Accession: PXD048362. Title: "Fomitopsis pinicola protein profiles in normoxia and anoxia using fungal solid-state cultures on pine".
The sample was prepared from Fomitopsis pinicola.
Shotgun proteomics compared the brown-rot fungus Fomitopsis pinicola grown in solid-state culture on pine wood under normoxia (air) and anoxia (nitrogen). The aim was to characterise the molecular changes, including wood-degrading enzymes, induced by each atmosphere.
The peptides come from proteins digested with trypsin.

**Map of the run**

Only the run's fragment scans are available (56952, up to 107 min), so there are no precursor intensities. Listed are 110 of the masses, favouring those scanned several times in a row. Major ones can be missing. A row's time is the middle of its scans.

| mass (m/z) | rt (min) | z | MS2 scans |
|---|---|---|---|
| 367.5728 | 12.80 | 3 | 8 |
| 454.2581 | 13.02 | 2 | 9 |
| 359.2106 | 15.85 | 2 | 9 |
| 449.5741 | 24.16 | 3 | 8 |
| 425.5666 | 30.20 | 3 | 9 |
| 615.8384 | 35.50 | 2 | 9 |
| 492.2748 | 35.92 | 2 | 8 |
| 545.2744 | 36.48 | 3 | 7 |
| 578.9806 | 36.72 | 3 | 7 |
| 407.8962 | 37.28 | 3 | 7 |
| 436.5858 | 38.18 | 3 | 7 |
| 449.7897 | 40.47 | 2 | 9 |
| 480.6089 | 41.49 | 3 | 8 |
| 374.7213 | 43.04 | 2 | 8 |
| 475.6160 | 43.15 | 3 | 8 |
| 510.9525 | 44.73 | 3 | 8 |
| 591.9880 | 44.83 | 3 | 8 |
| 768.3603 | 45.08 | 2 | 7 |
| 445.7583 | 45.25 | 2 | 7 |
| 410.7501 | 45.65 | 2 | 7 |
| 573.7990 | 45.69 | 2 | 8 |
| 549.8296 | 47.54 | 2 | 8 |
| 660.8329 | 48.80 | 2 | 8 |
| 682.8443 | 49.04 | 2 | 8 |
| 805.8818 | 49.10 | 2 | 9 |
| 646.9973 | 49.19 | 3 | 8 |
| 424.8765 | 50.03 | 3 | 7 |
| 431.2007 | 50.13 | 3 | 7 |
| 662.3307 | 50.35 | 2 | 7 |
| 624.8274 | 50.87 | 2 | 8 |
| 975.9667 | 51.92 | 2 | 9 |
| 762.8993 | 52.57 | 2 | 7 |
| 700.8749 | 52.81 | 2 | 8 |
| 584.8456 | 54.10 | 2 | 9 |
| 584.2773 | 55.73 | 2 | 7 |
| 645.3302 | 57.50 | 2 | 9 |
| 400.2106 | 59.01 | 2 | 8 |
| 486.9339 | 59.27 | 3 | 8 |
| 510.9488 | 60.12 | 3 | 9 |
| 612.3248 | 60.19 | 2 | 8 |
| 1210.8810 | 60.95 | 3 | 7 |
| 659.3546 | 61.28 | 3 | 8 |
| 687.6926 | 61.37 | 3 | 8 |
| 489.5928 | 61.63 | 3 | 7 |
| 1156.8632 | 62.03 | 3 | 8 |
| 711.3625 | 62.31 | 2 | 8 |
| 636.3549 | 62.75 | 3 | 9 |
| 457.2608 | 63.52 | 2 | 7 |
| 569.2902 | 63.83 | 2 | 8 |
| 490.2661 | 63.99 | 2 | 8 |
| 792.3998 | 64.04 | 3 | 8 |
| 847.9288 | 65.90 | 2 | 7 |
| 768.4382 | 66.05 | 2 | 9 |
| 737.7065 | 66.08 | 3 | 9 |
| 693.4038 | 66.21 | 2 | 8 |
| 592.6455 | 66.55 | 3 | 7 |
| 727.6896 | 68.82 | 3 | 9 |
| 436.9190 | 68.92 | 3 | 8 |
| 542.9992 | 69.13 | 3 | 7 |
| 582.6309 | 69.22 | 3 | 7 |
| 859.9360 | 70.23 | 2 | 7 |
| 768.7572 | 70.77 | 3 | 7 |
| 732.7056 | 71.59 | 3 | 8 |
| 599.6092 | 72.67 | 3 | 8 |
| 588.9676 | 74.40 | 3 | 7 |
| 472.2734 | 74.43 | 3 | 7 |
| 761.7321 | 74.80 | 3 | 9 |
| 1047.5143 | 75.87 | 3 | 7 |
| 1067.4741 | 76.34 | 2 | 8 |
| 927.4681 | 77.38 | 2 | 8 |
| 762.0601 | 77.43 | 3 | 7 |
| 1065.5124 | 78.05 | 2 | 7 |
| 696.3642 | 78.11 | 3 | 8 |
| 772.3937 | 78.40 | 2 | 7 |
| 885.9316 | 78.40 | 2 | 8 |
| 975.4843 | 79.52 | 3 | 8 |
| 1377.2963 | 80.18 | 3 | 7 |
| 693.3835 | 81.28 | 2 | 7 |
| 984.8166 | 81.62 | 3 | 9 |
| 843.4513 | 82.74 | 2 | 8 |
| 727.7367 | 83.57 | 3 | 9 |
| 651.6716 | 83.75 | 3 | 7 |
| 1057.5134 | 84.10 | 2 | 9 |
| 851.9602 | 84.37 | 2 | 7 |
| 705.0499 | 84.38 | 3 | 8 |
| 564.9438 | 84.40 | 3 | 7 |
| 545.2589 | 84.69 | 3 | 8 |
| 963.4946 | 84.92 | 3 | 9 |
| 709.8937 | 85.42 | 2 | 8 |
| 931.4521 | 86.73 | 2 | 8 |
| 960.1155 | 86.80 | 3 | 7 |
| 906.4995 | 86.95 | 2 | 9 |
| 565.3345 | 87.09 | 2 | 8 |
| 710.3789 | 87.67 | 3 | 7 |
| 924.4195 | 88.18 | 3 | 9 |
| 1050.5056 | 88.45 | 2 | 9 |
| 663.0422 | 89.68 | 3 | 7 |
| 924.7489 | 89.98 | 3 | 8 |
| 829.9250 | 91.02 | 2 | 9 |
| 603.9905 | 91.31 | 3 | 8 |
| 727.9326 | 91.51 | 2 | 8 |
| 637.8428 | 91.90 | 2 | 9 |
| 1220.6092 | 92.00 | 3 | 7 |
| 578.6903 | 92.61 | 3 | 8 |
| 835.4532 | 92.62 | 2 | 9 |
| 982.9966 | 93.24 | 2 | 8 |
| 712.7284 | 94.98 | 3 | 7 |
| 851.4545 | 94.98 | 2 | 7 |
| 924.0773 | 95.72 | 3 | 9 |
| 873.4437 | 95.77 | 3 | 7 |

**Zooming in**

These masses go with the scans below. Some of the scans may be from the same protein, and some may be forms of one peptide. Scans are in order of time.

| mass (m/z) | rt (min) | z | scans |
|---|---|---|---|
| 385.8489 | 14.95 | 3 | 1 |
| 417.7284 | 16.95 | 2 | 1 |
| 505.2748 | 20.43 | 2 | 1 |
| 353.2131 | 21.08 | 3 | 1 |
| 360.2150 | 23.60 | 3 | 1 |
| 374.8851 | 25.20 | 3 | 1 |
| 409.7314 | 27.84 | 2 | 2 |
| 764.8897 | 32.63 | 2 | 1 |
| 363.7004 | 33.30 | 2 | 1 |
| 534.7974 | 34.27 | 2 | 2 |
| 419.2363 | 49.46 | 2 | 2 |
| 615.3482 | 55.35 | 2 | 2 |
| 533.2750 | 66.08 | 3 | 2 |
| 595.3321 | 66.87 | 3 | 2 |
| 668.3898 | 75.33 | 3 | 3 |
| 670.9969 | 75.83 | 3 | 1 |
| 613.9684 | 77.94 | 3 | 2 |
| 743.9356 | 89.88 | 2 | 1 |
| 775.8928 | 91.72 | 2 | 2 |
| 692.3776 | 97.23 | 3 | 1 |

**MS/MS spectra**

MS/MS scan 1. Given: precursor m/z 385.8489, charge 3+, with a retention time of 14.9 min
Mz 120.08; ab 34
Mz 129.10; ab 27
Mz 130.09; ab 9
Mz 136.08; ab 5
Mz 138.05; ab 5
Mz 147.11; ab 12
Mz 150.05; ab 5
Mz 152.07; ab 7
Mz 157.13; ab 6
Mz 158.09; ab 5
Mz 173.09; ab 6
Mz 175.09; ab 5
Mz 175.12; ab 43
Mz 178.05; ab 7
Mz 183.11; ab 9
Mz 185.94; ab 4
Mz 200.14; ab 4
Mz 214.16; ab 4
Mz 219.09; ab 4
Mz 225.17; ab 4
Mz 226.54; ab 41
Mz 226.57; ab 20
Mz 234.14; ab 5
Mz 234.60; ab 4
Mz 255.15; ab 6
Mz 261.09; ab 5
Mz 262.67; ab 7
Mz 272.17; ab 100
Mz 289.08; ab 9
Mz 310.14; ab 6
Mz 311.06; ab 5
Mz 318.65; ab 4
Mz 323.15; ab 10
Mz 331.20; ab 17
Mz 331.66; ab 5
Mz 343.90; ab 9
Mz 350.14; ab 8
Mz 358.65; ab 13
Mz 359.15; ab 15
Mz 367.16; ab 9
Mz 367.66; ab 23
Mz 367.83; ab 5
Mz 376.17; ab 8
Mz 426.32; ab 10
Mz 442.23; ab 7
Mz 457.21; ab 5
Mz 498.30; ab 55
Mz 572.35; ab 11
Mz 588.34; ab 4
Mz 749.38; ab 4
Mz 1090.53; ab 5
Rank 1: no confident match

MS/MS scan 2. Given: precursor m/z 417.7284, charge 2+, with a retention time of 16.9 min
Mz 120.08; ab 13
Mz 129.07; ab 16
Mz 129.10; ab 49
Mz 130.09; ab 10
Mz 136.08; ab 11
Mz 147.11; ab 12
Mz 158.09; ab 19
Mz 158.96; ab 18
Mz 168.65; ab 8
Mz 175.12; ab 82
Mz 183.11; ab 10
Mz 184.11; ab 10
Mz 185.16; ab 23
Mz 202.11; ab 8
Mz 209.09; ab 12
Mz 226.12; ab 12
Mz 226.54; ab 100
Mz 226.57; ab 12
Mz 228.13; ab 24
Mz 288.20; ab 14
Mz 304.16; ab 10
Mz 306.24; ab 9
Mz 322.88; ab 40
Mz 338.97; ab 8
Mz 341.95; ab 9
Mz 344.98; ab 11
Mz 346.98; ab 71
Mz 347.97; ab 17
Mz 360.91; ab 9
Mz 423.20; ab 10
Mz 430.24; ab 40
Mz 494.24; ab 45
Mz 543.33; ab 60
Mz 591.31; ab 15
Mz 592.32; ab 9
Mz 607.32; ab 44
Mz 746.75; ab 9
Rank 1: GAVLAM[+15.9949]TR
Certainty: 0.98
Identified fragments: 175.12 y1; 423.20 y3; 494.24 y4; 607.32 y5; 304.16 y5 2+; 129.07 b2; 228.13 b3; 158.09 y1-NH3; 430.24 y4-CH4SO; 543.33 y5-CH4SO

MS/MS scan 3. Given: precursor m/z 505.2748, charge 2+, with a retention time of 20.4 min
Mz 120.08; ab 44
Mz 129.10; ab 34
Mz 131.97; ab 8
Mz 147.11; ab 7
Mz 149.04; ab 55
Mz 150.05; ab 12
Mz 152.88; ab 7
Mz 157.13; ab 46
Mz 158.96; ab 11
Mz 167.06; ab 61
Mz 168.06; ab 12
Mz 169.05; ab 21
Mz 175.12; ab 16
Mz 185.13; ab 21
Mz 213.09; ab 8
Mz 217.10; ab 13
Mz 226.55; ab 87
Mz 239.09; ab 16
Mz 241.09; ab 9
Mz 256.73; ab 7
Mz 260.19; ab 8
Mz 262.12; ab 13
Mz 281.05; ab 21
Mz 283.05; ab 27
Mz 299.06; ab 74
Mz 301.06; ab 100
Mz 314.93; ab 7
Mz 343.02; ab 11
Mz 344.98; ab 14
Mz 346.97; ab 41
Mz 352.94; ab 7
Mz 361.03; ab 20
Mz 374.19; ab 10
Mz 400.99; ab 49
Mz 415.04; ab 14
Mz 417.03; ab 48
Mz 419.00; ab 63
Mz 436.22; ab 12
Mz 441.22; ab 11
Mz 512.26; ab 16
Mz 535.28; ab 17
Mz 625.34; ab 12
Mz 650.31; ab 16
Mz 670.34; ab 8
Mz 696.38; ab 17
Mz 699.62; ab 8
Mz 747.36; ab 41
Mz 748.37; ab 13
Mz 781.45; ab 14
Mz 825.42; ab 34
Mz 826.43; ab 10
Rank 1: ALEALAHER
Certainty: 0.90
Identified fragments: 175.12 y1; 441.22 y3; 512.26 y4; 625.34 y5; 696.38 y6; 825.42 y7; 185.13 b2; 157.13 a2

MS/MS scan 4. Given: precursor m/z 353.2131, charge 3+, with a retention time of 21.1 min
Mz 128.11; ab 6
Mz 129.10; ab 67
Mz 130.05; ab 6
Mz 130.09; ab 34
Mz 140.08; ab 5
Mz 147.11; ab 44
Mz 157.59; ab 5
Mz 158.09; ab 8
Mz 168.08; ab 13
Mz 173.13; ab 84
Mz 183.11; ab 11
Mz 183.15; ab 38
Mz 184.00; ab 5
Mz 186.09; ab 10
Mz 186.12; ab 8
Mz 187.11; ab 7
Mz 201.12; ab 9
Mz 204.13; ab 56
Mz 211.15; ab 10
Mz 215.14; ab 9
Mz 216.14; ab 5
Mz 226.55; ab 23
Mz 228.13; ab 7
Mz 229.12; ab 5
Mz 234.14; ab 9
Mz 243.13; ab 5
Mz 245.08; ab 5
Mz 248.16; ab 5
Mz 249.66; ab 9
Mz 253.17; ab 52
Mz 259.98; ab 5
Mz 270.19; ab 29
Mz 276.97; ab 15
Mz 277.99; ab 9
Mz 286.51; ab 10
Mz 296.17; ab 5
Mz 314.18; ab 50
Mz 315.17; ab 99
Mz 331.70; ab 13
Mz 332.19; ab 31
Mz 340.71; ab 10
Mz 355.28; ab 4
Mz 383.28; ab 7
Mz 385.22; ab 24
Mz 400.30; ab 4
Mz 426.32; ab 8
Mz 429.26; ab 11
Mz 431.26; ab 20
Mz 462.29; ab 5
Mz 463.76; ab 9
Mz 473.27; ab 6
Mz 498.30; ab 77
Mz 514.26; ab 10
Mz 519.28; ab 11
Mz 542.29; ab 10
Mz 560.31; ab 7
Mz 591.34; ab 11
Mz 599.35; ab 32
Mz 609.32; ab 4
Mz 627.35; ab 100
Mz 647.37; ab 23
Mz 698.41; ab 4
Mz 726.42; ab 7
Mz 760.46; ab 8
Rank 1: SIPIKADVSK
Certainty: 0.99
Identified fragments: 147.11 y1; 234.14 y2; 519.28 y5; 647.37 y6; 760.46 y7; 429.26 y8 2+; 286.51 y8 3+; 201.12 b2; 129.10 y1-H2O; 130.09 y1-NH3; 216.14 y2-H2O; 183.11 b2-H2O; 173.13 a2; 315.17 int KAD

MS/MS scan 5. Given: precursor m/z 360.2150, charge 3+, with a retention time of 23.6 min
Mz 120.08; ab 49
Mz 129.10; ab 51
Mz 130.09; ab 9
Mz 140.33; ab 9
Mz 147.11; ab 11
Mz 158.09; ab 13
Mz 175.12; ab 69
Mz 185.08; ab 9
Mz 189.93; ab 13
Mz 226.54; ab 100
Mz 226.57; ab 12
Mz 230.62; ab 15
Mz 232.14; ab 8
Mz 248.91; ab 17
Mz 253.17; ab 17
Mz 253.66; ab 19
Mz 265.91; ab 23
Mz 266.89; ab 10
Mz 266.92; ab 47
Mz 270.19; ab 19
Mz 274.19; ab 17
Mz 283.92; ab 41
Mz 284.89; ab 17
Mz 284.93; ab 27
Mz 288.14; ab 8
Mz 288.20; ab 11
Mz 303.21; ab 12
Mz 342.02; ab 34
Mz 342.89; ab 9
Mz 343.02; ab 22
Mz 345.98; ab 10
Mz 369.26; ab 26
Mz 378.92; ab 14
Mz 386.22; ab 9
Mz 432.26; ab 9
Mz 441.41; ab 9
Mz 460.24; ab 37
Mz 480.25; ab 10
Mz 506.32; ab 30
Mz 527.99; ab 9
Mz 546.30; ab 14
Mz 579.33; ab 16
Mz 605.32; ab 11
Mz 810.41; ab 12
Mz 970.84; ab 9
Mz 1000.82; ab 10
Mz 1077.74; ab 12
Rank 1: RLVHLPMGR
Certainty: 0.99
Identified fragments: 175.12 y1; 232.14 y2; 460.24 y4; 230.62 y4 2+; 270.19 b2; 369.26 b3; 506.32 b4; 253.66 b4 2+; 158.09 y1-NH3; 253.17 b2-NH3

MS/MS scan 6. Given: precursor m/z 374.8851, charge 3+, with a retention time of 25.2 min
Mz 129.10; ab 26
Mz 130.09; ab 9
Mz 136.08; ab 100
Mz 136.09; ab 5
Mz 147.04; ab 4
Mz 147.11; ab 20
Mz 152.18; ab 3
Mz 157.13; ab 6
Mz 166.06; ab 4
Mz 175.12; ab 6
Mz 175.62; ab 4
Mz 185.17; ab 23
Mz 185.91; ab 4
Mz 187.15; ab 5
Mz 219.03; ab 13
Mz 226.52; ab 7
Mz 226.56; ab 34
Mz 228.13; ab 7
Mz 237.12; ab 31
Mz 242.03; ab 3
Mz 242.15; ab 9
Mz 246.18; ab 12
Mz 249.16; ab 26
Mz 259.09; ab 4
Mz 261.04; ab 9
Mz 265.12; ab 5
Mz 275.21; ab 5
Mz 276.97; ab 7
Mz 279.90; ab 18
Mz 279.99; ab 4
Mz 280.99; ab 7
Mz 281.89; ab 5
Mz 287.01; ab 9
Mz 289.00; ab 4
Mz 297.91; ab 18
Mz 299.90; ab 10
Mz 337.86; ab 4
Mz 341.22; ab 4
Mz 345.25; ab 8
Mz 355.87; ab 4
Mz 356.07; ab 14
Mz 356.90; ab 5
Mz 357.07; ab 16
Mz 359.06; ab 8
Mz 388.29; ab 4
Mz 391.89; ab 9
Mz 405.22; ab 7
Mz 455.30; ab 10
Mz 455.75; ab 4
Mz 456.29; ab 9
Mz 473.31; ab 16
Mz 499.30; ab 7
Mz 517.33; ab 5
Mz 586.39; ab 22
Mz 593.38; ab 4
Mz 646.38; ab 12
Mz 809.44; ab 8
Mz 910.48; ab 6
Rank 1: VITYEELKK
Certainty: 0.99
Identified fragments: 147.11 y1; 275.21 y2; 388.29 y3; 517.33 y4; 646.38 y5; 809.44 y6; 405.22 y6 2+; 910.48 y7; 455.75 y7 2+; 129.10 y1-H2O; 130.09 y1-NH3; 185.17 a2; 136.08 imm. Y

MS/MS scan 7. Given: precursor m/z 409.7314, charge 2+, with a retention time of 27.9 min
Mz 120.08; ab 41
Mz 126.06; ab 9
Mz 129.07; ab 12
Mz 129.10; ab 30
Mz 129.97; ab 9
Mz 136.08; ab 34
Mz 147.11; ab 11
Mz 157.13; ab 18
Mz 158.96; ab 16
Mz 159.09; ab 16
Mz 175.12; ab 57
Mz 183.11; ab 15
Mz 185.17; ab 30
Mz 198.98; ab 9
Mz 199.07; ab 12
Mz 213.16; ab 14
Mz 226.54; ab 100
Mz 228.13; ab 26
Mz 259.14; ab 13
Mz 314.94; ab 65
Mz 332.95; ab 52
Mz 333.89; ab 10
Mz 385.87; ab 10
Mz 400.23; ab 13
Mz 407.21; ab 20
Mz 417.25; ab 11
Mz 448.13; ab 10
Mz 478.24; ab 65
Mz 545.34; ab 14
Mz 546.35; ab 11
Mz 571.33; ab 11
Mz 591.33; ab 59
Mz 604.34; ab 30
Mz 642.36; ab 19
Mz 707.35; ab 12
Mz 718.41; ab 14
Relative to scan 2, the neutral mass is about 15.99 Da lighter. The peaks in common include scan 2's b2, b3 and y1. Shifted by that mass: scan 2's y3 to 407.21, y4 to 478.24, y5 to 591.33.
Rank 1: GAVLAMTR
Certainty: 0.98
Identified fragments: 175.12 y1; 407.21 y3; 478.24 y4; 591.33 y5; 129.07 b2; 228.13 b3; 259.14 y2-NH3

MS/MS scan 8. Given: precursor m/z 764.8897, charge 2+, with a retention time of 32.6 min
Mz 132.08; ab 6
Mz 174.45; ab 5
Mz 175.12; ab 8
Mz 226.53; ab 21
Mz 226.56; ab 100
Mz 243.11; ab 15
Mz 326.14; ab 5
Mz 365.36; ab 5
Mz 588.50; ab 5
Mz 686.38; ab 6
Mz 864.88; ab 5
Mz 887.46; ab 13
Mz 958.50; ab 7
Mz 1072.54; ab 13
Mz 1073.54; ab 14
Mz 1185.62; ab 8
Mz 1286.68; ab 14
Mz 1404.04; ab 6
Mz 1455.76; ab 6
Rank 1: NQTLNASNSPIVDR
Certainty: 0.99
Identified fragments: 175.12 y1; 686.38 y6; 887.46 y8; 958.50 y9; 1072.54 y10; 1185.62 y11; 1286.68 y12; 243.11 b2; 326.14 b3-H2O

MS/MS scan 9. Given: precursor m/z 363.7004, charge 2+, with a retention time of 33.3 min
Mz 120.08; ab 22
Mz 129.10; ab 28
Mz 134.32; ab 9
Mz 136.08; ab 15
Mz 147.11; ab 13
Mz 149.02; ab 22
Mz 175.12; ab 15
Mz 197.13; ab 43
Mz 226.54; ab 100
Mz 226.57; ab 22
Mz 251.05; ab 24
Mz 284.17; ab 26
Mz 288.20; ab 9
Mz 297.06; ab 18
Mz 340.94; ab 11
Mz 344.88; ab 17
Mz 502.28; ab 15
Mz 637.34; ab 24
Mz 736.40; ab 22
Rank 1: none found

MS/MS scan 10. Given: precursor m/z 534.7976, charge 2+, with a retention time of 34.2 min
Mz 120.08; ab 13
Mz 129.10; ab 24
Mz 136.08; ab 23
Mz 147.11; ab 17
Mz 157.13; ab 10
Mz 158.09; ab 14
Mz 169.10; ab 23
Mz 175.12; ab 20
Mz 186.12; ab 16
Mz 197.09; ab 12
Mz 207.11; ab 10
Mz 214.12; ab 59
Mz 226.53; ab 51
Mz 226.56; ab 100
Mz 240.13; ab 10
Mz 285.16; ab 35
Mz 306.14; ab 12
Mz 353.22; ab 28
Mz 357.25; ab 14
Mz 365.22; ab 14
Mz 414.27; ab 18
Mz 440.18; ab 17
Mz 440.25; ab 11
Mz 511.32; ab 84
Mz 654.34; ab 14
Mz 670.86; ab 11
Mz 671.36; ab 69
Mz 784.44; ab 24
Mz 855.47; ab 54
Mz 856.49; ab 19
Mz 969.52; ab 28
Rank 1: VNAIC[+57.0215]PGPLK
Certainty: 0.99
Identified fragments: 147.11 y1; 357.25 y3; 414.27 y4; 511.32 y5; 671.36 y6; 784.44 y7; 855.47 y8; 969.52 y9; 214.12 b2; 285.16 b3; 129.10 y1-H2O; 197.09 b2-NH3; 186.12 a2; 365.22 int PGPL

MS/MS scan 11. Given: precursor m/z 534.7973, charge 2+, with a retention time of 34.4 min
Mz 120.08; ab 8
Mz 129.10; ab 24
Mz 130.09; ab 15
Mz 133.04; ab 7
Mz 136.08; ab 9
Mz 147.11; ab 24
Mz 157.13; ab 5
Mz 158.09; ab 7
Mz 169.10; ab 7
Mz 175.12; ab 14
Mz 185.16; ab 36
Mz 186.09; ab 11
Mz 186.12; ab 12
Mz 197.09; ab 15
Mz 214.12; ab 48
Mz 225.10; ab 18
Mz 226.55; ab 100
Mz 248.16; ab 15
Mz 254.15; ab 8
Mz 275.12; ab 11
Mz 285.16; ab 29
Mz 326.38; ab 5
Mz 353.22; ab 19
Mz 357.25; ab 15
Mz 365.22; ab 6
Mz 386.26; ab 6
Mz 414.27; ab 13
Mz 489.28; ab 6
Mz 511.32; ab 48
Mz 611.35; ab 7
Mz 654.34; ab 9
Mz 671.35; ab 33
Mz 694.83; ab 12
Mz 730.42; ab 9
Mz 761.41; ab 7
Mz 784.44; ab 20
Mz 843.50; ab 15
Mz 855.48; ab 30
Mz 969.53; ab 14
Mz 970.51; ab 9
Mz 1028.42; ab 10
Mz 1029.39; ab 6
The same precursor as scan 10 and at about the same time. Recurring here: scan 10's y1, y3, y4, y5, y6, y7, y8 and y9.
Rank 1: VNAIC[+57.0215]PGPLK
Certainty: 0.99
Identified fragments: 147.11 y1; 357.25 y3; 414.27 y4; 511.32 y5; 671.35 y6; 784.44 y7; 855.48 y8; 969.53 y9; 214.12 b2; 285.16 b3; 129.10 y1-H2O; 130.09 y1-NH3; 654.34 y6-NH3; 197.09 b2-NH3; 186.12 a2; 158.09 int NA-CO; 186.09 int NA; 365.22 int PGPL; 133.04 imm. C(cam)

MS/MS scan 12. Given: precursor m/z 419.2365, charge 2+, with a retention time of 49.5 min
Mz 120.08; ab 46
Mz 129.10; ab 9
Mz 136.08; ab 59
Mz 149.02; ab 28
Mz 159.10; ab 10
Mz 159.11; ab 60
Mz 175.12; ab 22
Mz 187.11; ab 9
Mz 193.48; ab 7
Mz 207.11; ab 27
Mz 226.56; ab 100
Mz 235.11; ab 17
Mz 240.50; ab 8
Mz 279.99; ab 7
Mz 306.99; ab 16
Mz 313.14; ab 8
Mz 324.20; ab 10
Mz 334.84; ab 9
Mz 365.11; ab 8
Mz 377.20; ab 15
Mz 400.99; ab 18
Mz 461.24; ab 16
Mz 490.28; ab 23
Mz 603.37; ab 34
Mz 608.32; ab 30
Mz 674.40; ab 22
Rank 1: YAILAMR
Certainty: 0.99
Identified fragments: 175.12 y1; 377.20 y3; 490.28 y4; 603.37 y5; 674.40 y6; 235.11 b2; 207.11 a2; 136.08 imm. Y

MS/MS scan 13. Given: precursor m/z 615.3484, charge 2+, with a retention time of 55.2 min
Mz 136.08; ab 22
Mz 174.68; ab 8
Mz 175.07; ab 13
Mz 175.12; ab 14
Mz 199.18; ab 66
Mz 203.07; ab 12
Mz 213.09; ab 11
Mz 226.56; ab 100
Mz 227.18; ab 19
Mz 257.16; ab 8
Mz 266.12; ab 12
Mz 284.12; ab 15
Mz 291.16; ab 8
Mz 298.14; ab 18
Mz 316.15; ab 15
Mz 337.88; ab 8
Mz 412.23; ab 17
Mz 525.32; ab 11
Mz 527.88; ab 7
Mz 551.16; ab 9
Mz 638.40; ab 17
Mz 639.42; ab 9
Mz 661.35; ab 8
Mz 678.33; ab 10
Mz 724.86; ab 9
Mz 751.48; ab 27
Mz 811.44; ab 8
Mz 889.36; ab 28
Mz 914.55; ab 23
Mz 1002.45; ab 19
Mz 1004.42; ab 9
Rank 1: DSLYILIHQK
Certainty: 0.99
Identified fragments: 412.23 y3; 525.32 y4; 638.40 y5; 751.48 y6; 914.55 y7; 203.07 b2; 316.15 b3; 257.16 y2-H2O; 298.14 b3-H2O; 175.07 a2; 136.08 imm. Y

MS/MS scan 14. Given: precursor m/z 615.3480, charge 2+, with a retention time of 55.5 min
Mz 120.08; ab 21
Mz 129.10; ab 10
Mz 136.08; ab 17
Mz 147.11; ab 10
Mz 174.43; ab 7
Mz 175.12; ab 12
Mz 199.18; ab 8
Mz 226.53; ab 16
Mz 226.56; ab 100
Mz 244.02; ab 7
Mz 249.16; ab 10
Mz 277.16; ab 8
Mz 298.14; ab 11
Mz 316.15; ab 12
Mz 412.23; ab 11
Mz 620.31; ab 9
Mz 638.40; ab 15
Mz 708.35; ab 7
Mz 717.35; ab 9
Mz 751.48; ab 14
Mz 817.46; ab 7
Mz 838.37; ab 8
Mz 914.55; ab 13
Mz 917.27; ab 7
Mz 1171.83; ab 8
Same precursor as scan 13 and at about the same time. The peaks in common include scan 13's b3, y3, y5, y6 and y7.
Rank 1: DSLYILIHQK
Certainty: 0.99
Identified fragments: 147.11 y1; 412.23 y3; 638.40 y5; 751.48 y6; 914.55 y7; 316.15 b3; 129.10 y1-H2O; 298.14 b3-H2O; 136.08 imm. Y

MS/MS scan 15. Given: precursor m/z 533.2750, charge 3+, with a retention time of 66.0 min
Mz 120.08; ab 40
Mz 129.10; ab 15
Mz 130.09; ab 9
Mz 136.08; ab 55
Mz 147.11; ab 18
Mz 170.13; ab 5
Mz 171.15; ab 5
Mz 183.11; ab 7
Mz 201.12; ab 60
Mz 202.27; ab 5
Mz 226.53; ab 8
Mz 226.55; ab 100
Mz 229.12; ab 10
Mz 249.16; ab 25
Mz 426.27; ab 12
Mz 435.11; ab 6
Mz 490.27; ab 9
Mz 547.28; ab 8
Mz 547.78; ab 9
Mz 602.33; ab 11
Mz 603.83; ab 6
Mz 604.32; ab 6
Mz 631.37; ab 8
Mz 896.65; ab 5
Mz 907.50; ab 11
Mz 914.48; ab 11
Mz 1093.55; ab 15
Rank 1: DLYIGEFEKDGALK
Certainty: 0.90
Identified fragments: 147.11 y1; 631.37 y6; 907.50 y8; 1093.55 y10; 547.28 y10 2+; 603.83 y11 2+; 229.12 b2; 129.10 y1-H2O; 130.09 y1-NH3; 201.12 a2; 120.08 imm. F; 136.08 imm. Y; 547.78 y10 2+ isotope

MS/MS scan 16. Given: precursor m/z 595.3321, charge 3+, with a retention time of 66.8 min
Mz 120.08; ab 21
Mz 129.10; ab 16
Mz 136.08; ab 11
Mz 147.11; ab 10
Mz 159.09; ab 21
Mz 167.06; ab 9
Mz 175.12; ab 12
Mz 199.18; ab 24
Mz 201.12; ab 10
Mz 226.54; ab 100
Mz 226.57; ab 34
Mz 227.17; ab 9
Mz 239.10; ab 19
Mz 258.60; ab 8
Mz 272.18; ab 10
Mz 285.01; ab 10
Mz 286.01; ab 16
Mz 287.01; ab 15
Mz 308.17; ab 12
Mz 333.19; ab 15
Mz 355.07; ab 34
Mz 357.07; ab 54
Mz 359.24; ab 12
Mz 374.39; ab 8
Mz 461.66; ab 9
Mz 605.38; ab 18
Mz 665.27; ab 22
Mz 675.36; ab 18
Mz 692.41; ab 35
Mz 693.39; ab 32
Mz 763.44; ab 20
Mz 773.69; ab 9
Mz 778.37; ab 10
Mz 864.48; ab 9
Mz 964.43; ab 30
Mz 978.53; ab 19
Rank 1: GLHAGGSIINTASFVALR
Certainty: 0.90
Identified fragments: 175.12 y1; 359.24 y3; 605.38 y5; 692.41 y6; 763.44 y7; 864.48 y8; 978.53 y9; 308.17 b3; 675.36 b8-H2O; 120.08 imm. F

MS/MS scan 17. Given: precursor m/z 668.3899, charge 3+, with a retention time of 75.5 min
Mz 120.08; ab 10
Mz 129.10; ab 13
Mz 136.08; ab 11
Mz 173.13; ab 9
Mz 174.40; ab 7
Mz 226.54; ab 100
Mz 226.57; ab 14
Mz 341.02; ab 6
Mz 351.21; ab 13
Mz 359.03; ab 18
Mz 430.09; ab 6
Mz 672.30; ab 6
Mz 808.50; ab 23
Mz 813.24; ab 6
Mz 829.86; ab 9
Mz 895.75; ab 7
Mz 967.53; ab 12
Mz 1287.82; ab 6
Rank 1: no peptide assigned

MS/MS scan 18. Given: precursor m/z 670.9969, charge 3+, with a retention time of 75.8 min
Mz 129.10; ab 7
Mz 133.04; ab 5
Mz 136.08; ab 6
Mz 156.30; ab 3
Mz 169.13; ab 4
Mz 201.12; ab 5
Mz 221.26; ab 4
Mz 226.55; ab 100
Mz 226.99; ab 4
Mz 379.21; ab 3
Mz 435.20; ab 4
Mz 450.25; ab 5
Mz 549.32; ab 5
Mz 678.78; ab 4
Rank 1: ESALEFAEKNDDLVAFGR
Certainty: 0.60
Identified fragments: 379.21 y3; 450.25 y4; 549.32 y5

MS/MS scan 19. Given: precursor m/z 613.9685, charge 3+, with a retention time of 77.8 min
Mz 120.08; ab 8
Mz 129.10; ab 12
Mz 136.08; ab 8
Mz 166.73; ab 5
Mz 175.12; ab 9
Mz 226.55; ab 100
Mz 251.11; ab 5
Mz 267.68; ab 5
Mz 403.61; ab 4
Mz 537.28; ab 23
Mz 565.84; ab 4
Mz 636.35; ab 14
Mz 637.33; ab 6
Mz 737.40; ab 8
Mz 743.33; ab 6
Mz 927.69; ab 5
Rank 1: EASVKDMVDQTVSAFGR
Certainty: 0.90
Identified fragments: 175.12 y1; 537.28 y5; 636.35 y6; 737.40 y7; 743.33 b7-H2O; 120.08 imm. F

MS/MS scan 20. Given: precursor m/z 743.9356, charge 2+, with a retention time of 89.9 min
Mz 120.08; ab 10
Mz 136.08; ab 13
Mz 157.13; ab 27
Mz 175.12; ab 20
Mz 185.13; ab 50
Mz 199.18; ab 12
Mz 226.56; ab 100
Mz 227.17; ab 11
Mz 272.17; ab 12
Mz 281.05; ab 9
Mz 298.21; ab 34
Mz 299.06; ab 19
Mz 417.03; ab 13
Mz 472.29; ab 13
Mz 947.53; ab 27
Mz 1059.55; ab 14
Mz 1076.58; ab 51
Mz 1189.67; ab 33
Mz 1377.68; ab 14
Rank 1: ALILENTFLSLPR
Certainty: 0.50
Other candidates: AIILENTFLSLPR (0.50)
Mass alone cannot separate the I and L versions.
Identified fragments, assuming the first: 175.12 y1; 272.17 y2; 472.29 y4; 947.53 y8; 1076.58 y9; 1189.67 y10; 185.13 b2; 298.21 b3; 1059.55 y9-NH3; 157.13 a2; 199.18 int LI-CO; 227.17 int LI; 120.08 imm. F

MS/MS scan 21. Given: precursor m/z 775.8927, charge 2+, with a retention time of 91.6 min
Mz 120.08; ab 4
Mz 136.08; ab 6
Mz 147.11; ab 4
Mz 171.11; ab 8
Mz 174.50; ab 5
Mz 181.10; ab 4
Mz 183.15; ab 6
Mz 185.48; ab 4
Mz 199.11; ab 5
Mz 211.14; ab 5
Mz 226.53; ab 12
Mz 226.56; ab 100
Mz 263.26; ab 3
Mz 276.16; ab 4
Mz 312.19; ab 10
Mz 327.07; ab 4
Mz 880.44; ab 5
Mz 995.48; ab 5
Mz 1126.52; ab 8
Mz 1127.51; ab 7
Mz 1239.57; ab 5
Rank 1: TPLLMDFLNTEEK
Certainty: 0.99
Identified fragments: 147.11 y1; 276.16 y2; 880.44 y7; 995.48 y8; 1126.52 y9; 1239.57 y10; 199.11 b2; 312.19 b3; 181.10 b2-H2O; 171.11 a2; 120.08 imm. F

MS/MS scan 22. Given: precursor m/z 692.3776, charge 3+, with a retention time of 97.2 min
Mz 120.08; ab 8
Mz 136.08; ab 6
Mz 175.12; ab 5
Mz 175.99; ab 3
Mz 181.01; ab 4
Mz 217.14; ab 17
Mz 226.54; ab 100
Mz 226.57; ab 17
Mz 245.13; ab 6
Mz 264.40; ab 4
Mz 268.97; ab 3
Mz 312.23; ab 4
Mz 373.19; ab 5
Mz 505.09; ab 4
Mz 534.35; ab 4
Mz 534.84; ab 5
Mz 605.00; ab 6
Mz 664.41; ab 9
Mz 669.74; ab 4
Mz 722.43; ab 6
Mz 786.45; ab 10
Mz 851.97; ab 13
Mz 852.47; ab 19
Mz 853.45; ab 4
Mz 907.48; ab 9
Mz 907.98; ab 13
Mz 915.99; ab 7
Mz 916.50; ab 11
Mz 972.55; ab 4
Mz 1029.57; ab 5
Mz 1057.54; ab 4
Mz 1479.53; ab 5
Rank 1: MLQMEDFLGGVSIIPLRR
Certainty: 0.90
Identified fragments: 175.12 y1; 664.41 y12 2+; 786.45 y14 2+; 851.97 y15 2+; 915.99 y16 2+; 245.13 b2; 373.19 b3; 907.48 y16-NH3 2+; 217.14 a2; 120.08 imm. F; 852.47 y15 2+ isotope; 907.98 y16-NH3 2+ isotope; 916.50 y16 2+ isotope

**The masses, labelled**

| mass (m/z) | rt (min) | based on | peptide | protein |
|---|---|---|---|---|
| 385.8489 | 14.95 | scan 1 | not assigned | - |
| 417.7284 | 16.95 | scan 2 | GAVLAM[+15.9949]TR | NAD-binding protein (S8FNJ8) |
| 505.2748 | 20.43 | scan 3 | ALEALAHER | SEC7 domain-containing protein (S8E6D5) |
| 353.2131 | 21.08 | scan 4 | SIPIKADVSK | NAD-binding protein (S8FNJ8) |
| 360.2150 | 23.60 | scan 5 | RLVHLPMGR | NAD-binding protein (S8FNJ8) |
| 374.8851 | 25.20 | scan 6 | VITYEELKK | Cytochrome b5 heme-binding domain-containing protein (S8EF61) |
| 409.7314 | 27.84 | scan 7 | GAVLAMTR | NAD-binding protein (S8FNJ8) |
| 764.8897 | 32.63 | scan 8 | NQTLNASNSPIVDR | SEC7 domain-containing protein (S8E6D5) |
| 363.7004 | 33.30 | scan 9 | not assigned | - |
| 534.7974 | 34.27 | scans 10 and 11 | VNAIC[+57.0215]PGPLK | NAD-binding protein (S8FNJ8) |
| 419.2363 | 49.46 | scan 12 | YAILAMR | NAD-binding protein (S8FNJ8) |
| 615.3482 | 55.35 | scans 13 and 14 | DSLYILIHQK | Cytochrome b5 heme-binding domain-containing protein (S8EF61) |
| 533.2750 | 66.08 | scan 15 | DLYIGEFEKDGALK | Cytochrome b5 heme-binding domain-containing protein (S8EF61) |
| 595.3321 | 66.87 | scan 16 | GLHAGGSIINTASFVALR | NAD-binding protein (S8FNJ8) |
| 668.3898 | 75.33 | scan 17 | not assigned | - |
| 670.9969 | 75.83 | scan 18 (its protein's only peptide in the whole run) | ESALEFAEKNDDLVAFGR (uncertain) | NADH flavin oxidoreductase/NADH oxidase (S8FIF3), if the peptide is right (rests on one peptide) |
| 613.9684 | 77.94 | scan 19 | EASVKDMVDQTVSAFGR | NAD-binding protein (S8FNJ8) |
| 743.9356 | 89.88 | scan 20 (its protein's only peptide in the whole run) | ALILENTFLSLPR (I or L uncertain) | Alpha/beta-hydrolase (A0A165LNY6) (rests on one peptide) |
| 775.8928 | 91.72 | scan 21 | TPLLMDFLNTEEK | NAD-binding protein (S8FNJ8) |
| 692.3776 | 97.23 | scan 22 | MLQMEDFLGGVSIIPLRR | SEC7 domain-containing protein (S8E6D5) |

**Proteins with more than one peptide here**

- Scans 2, 4, 5, 7, 10, 11, 12, 16, 19 and 21: 8 peptides of NAD-binding protein (FOMPIDRAFT_1117768, S8FNJ8, Fomitopsis schrenkii). These scans cover residues 60-86, 129-135, 144-161, 175-182, 195-217 and 221-229 of its 282 residues.
- Scans 3, 8 and 22: 3 peptides of SEC7 domain-containing protein (FOMPIDRAFT_100615, S8E6D5, Fomitopsis schrenkii). These scans cover residues 921-938, 1015-1023 and 1233-1246 of its 1487 residues.
- Scans 6, 13, 14 and 15: 3 peptides of Cytochrome b5 heme-binding domain-containing protein (FOMPIDRAFT_1022249, S8EF61, Fomitopsis schrenkii). These scans cover residues 6-14, 19-28 and 73-86 of its 134 residues.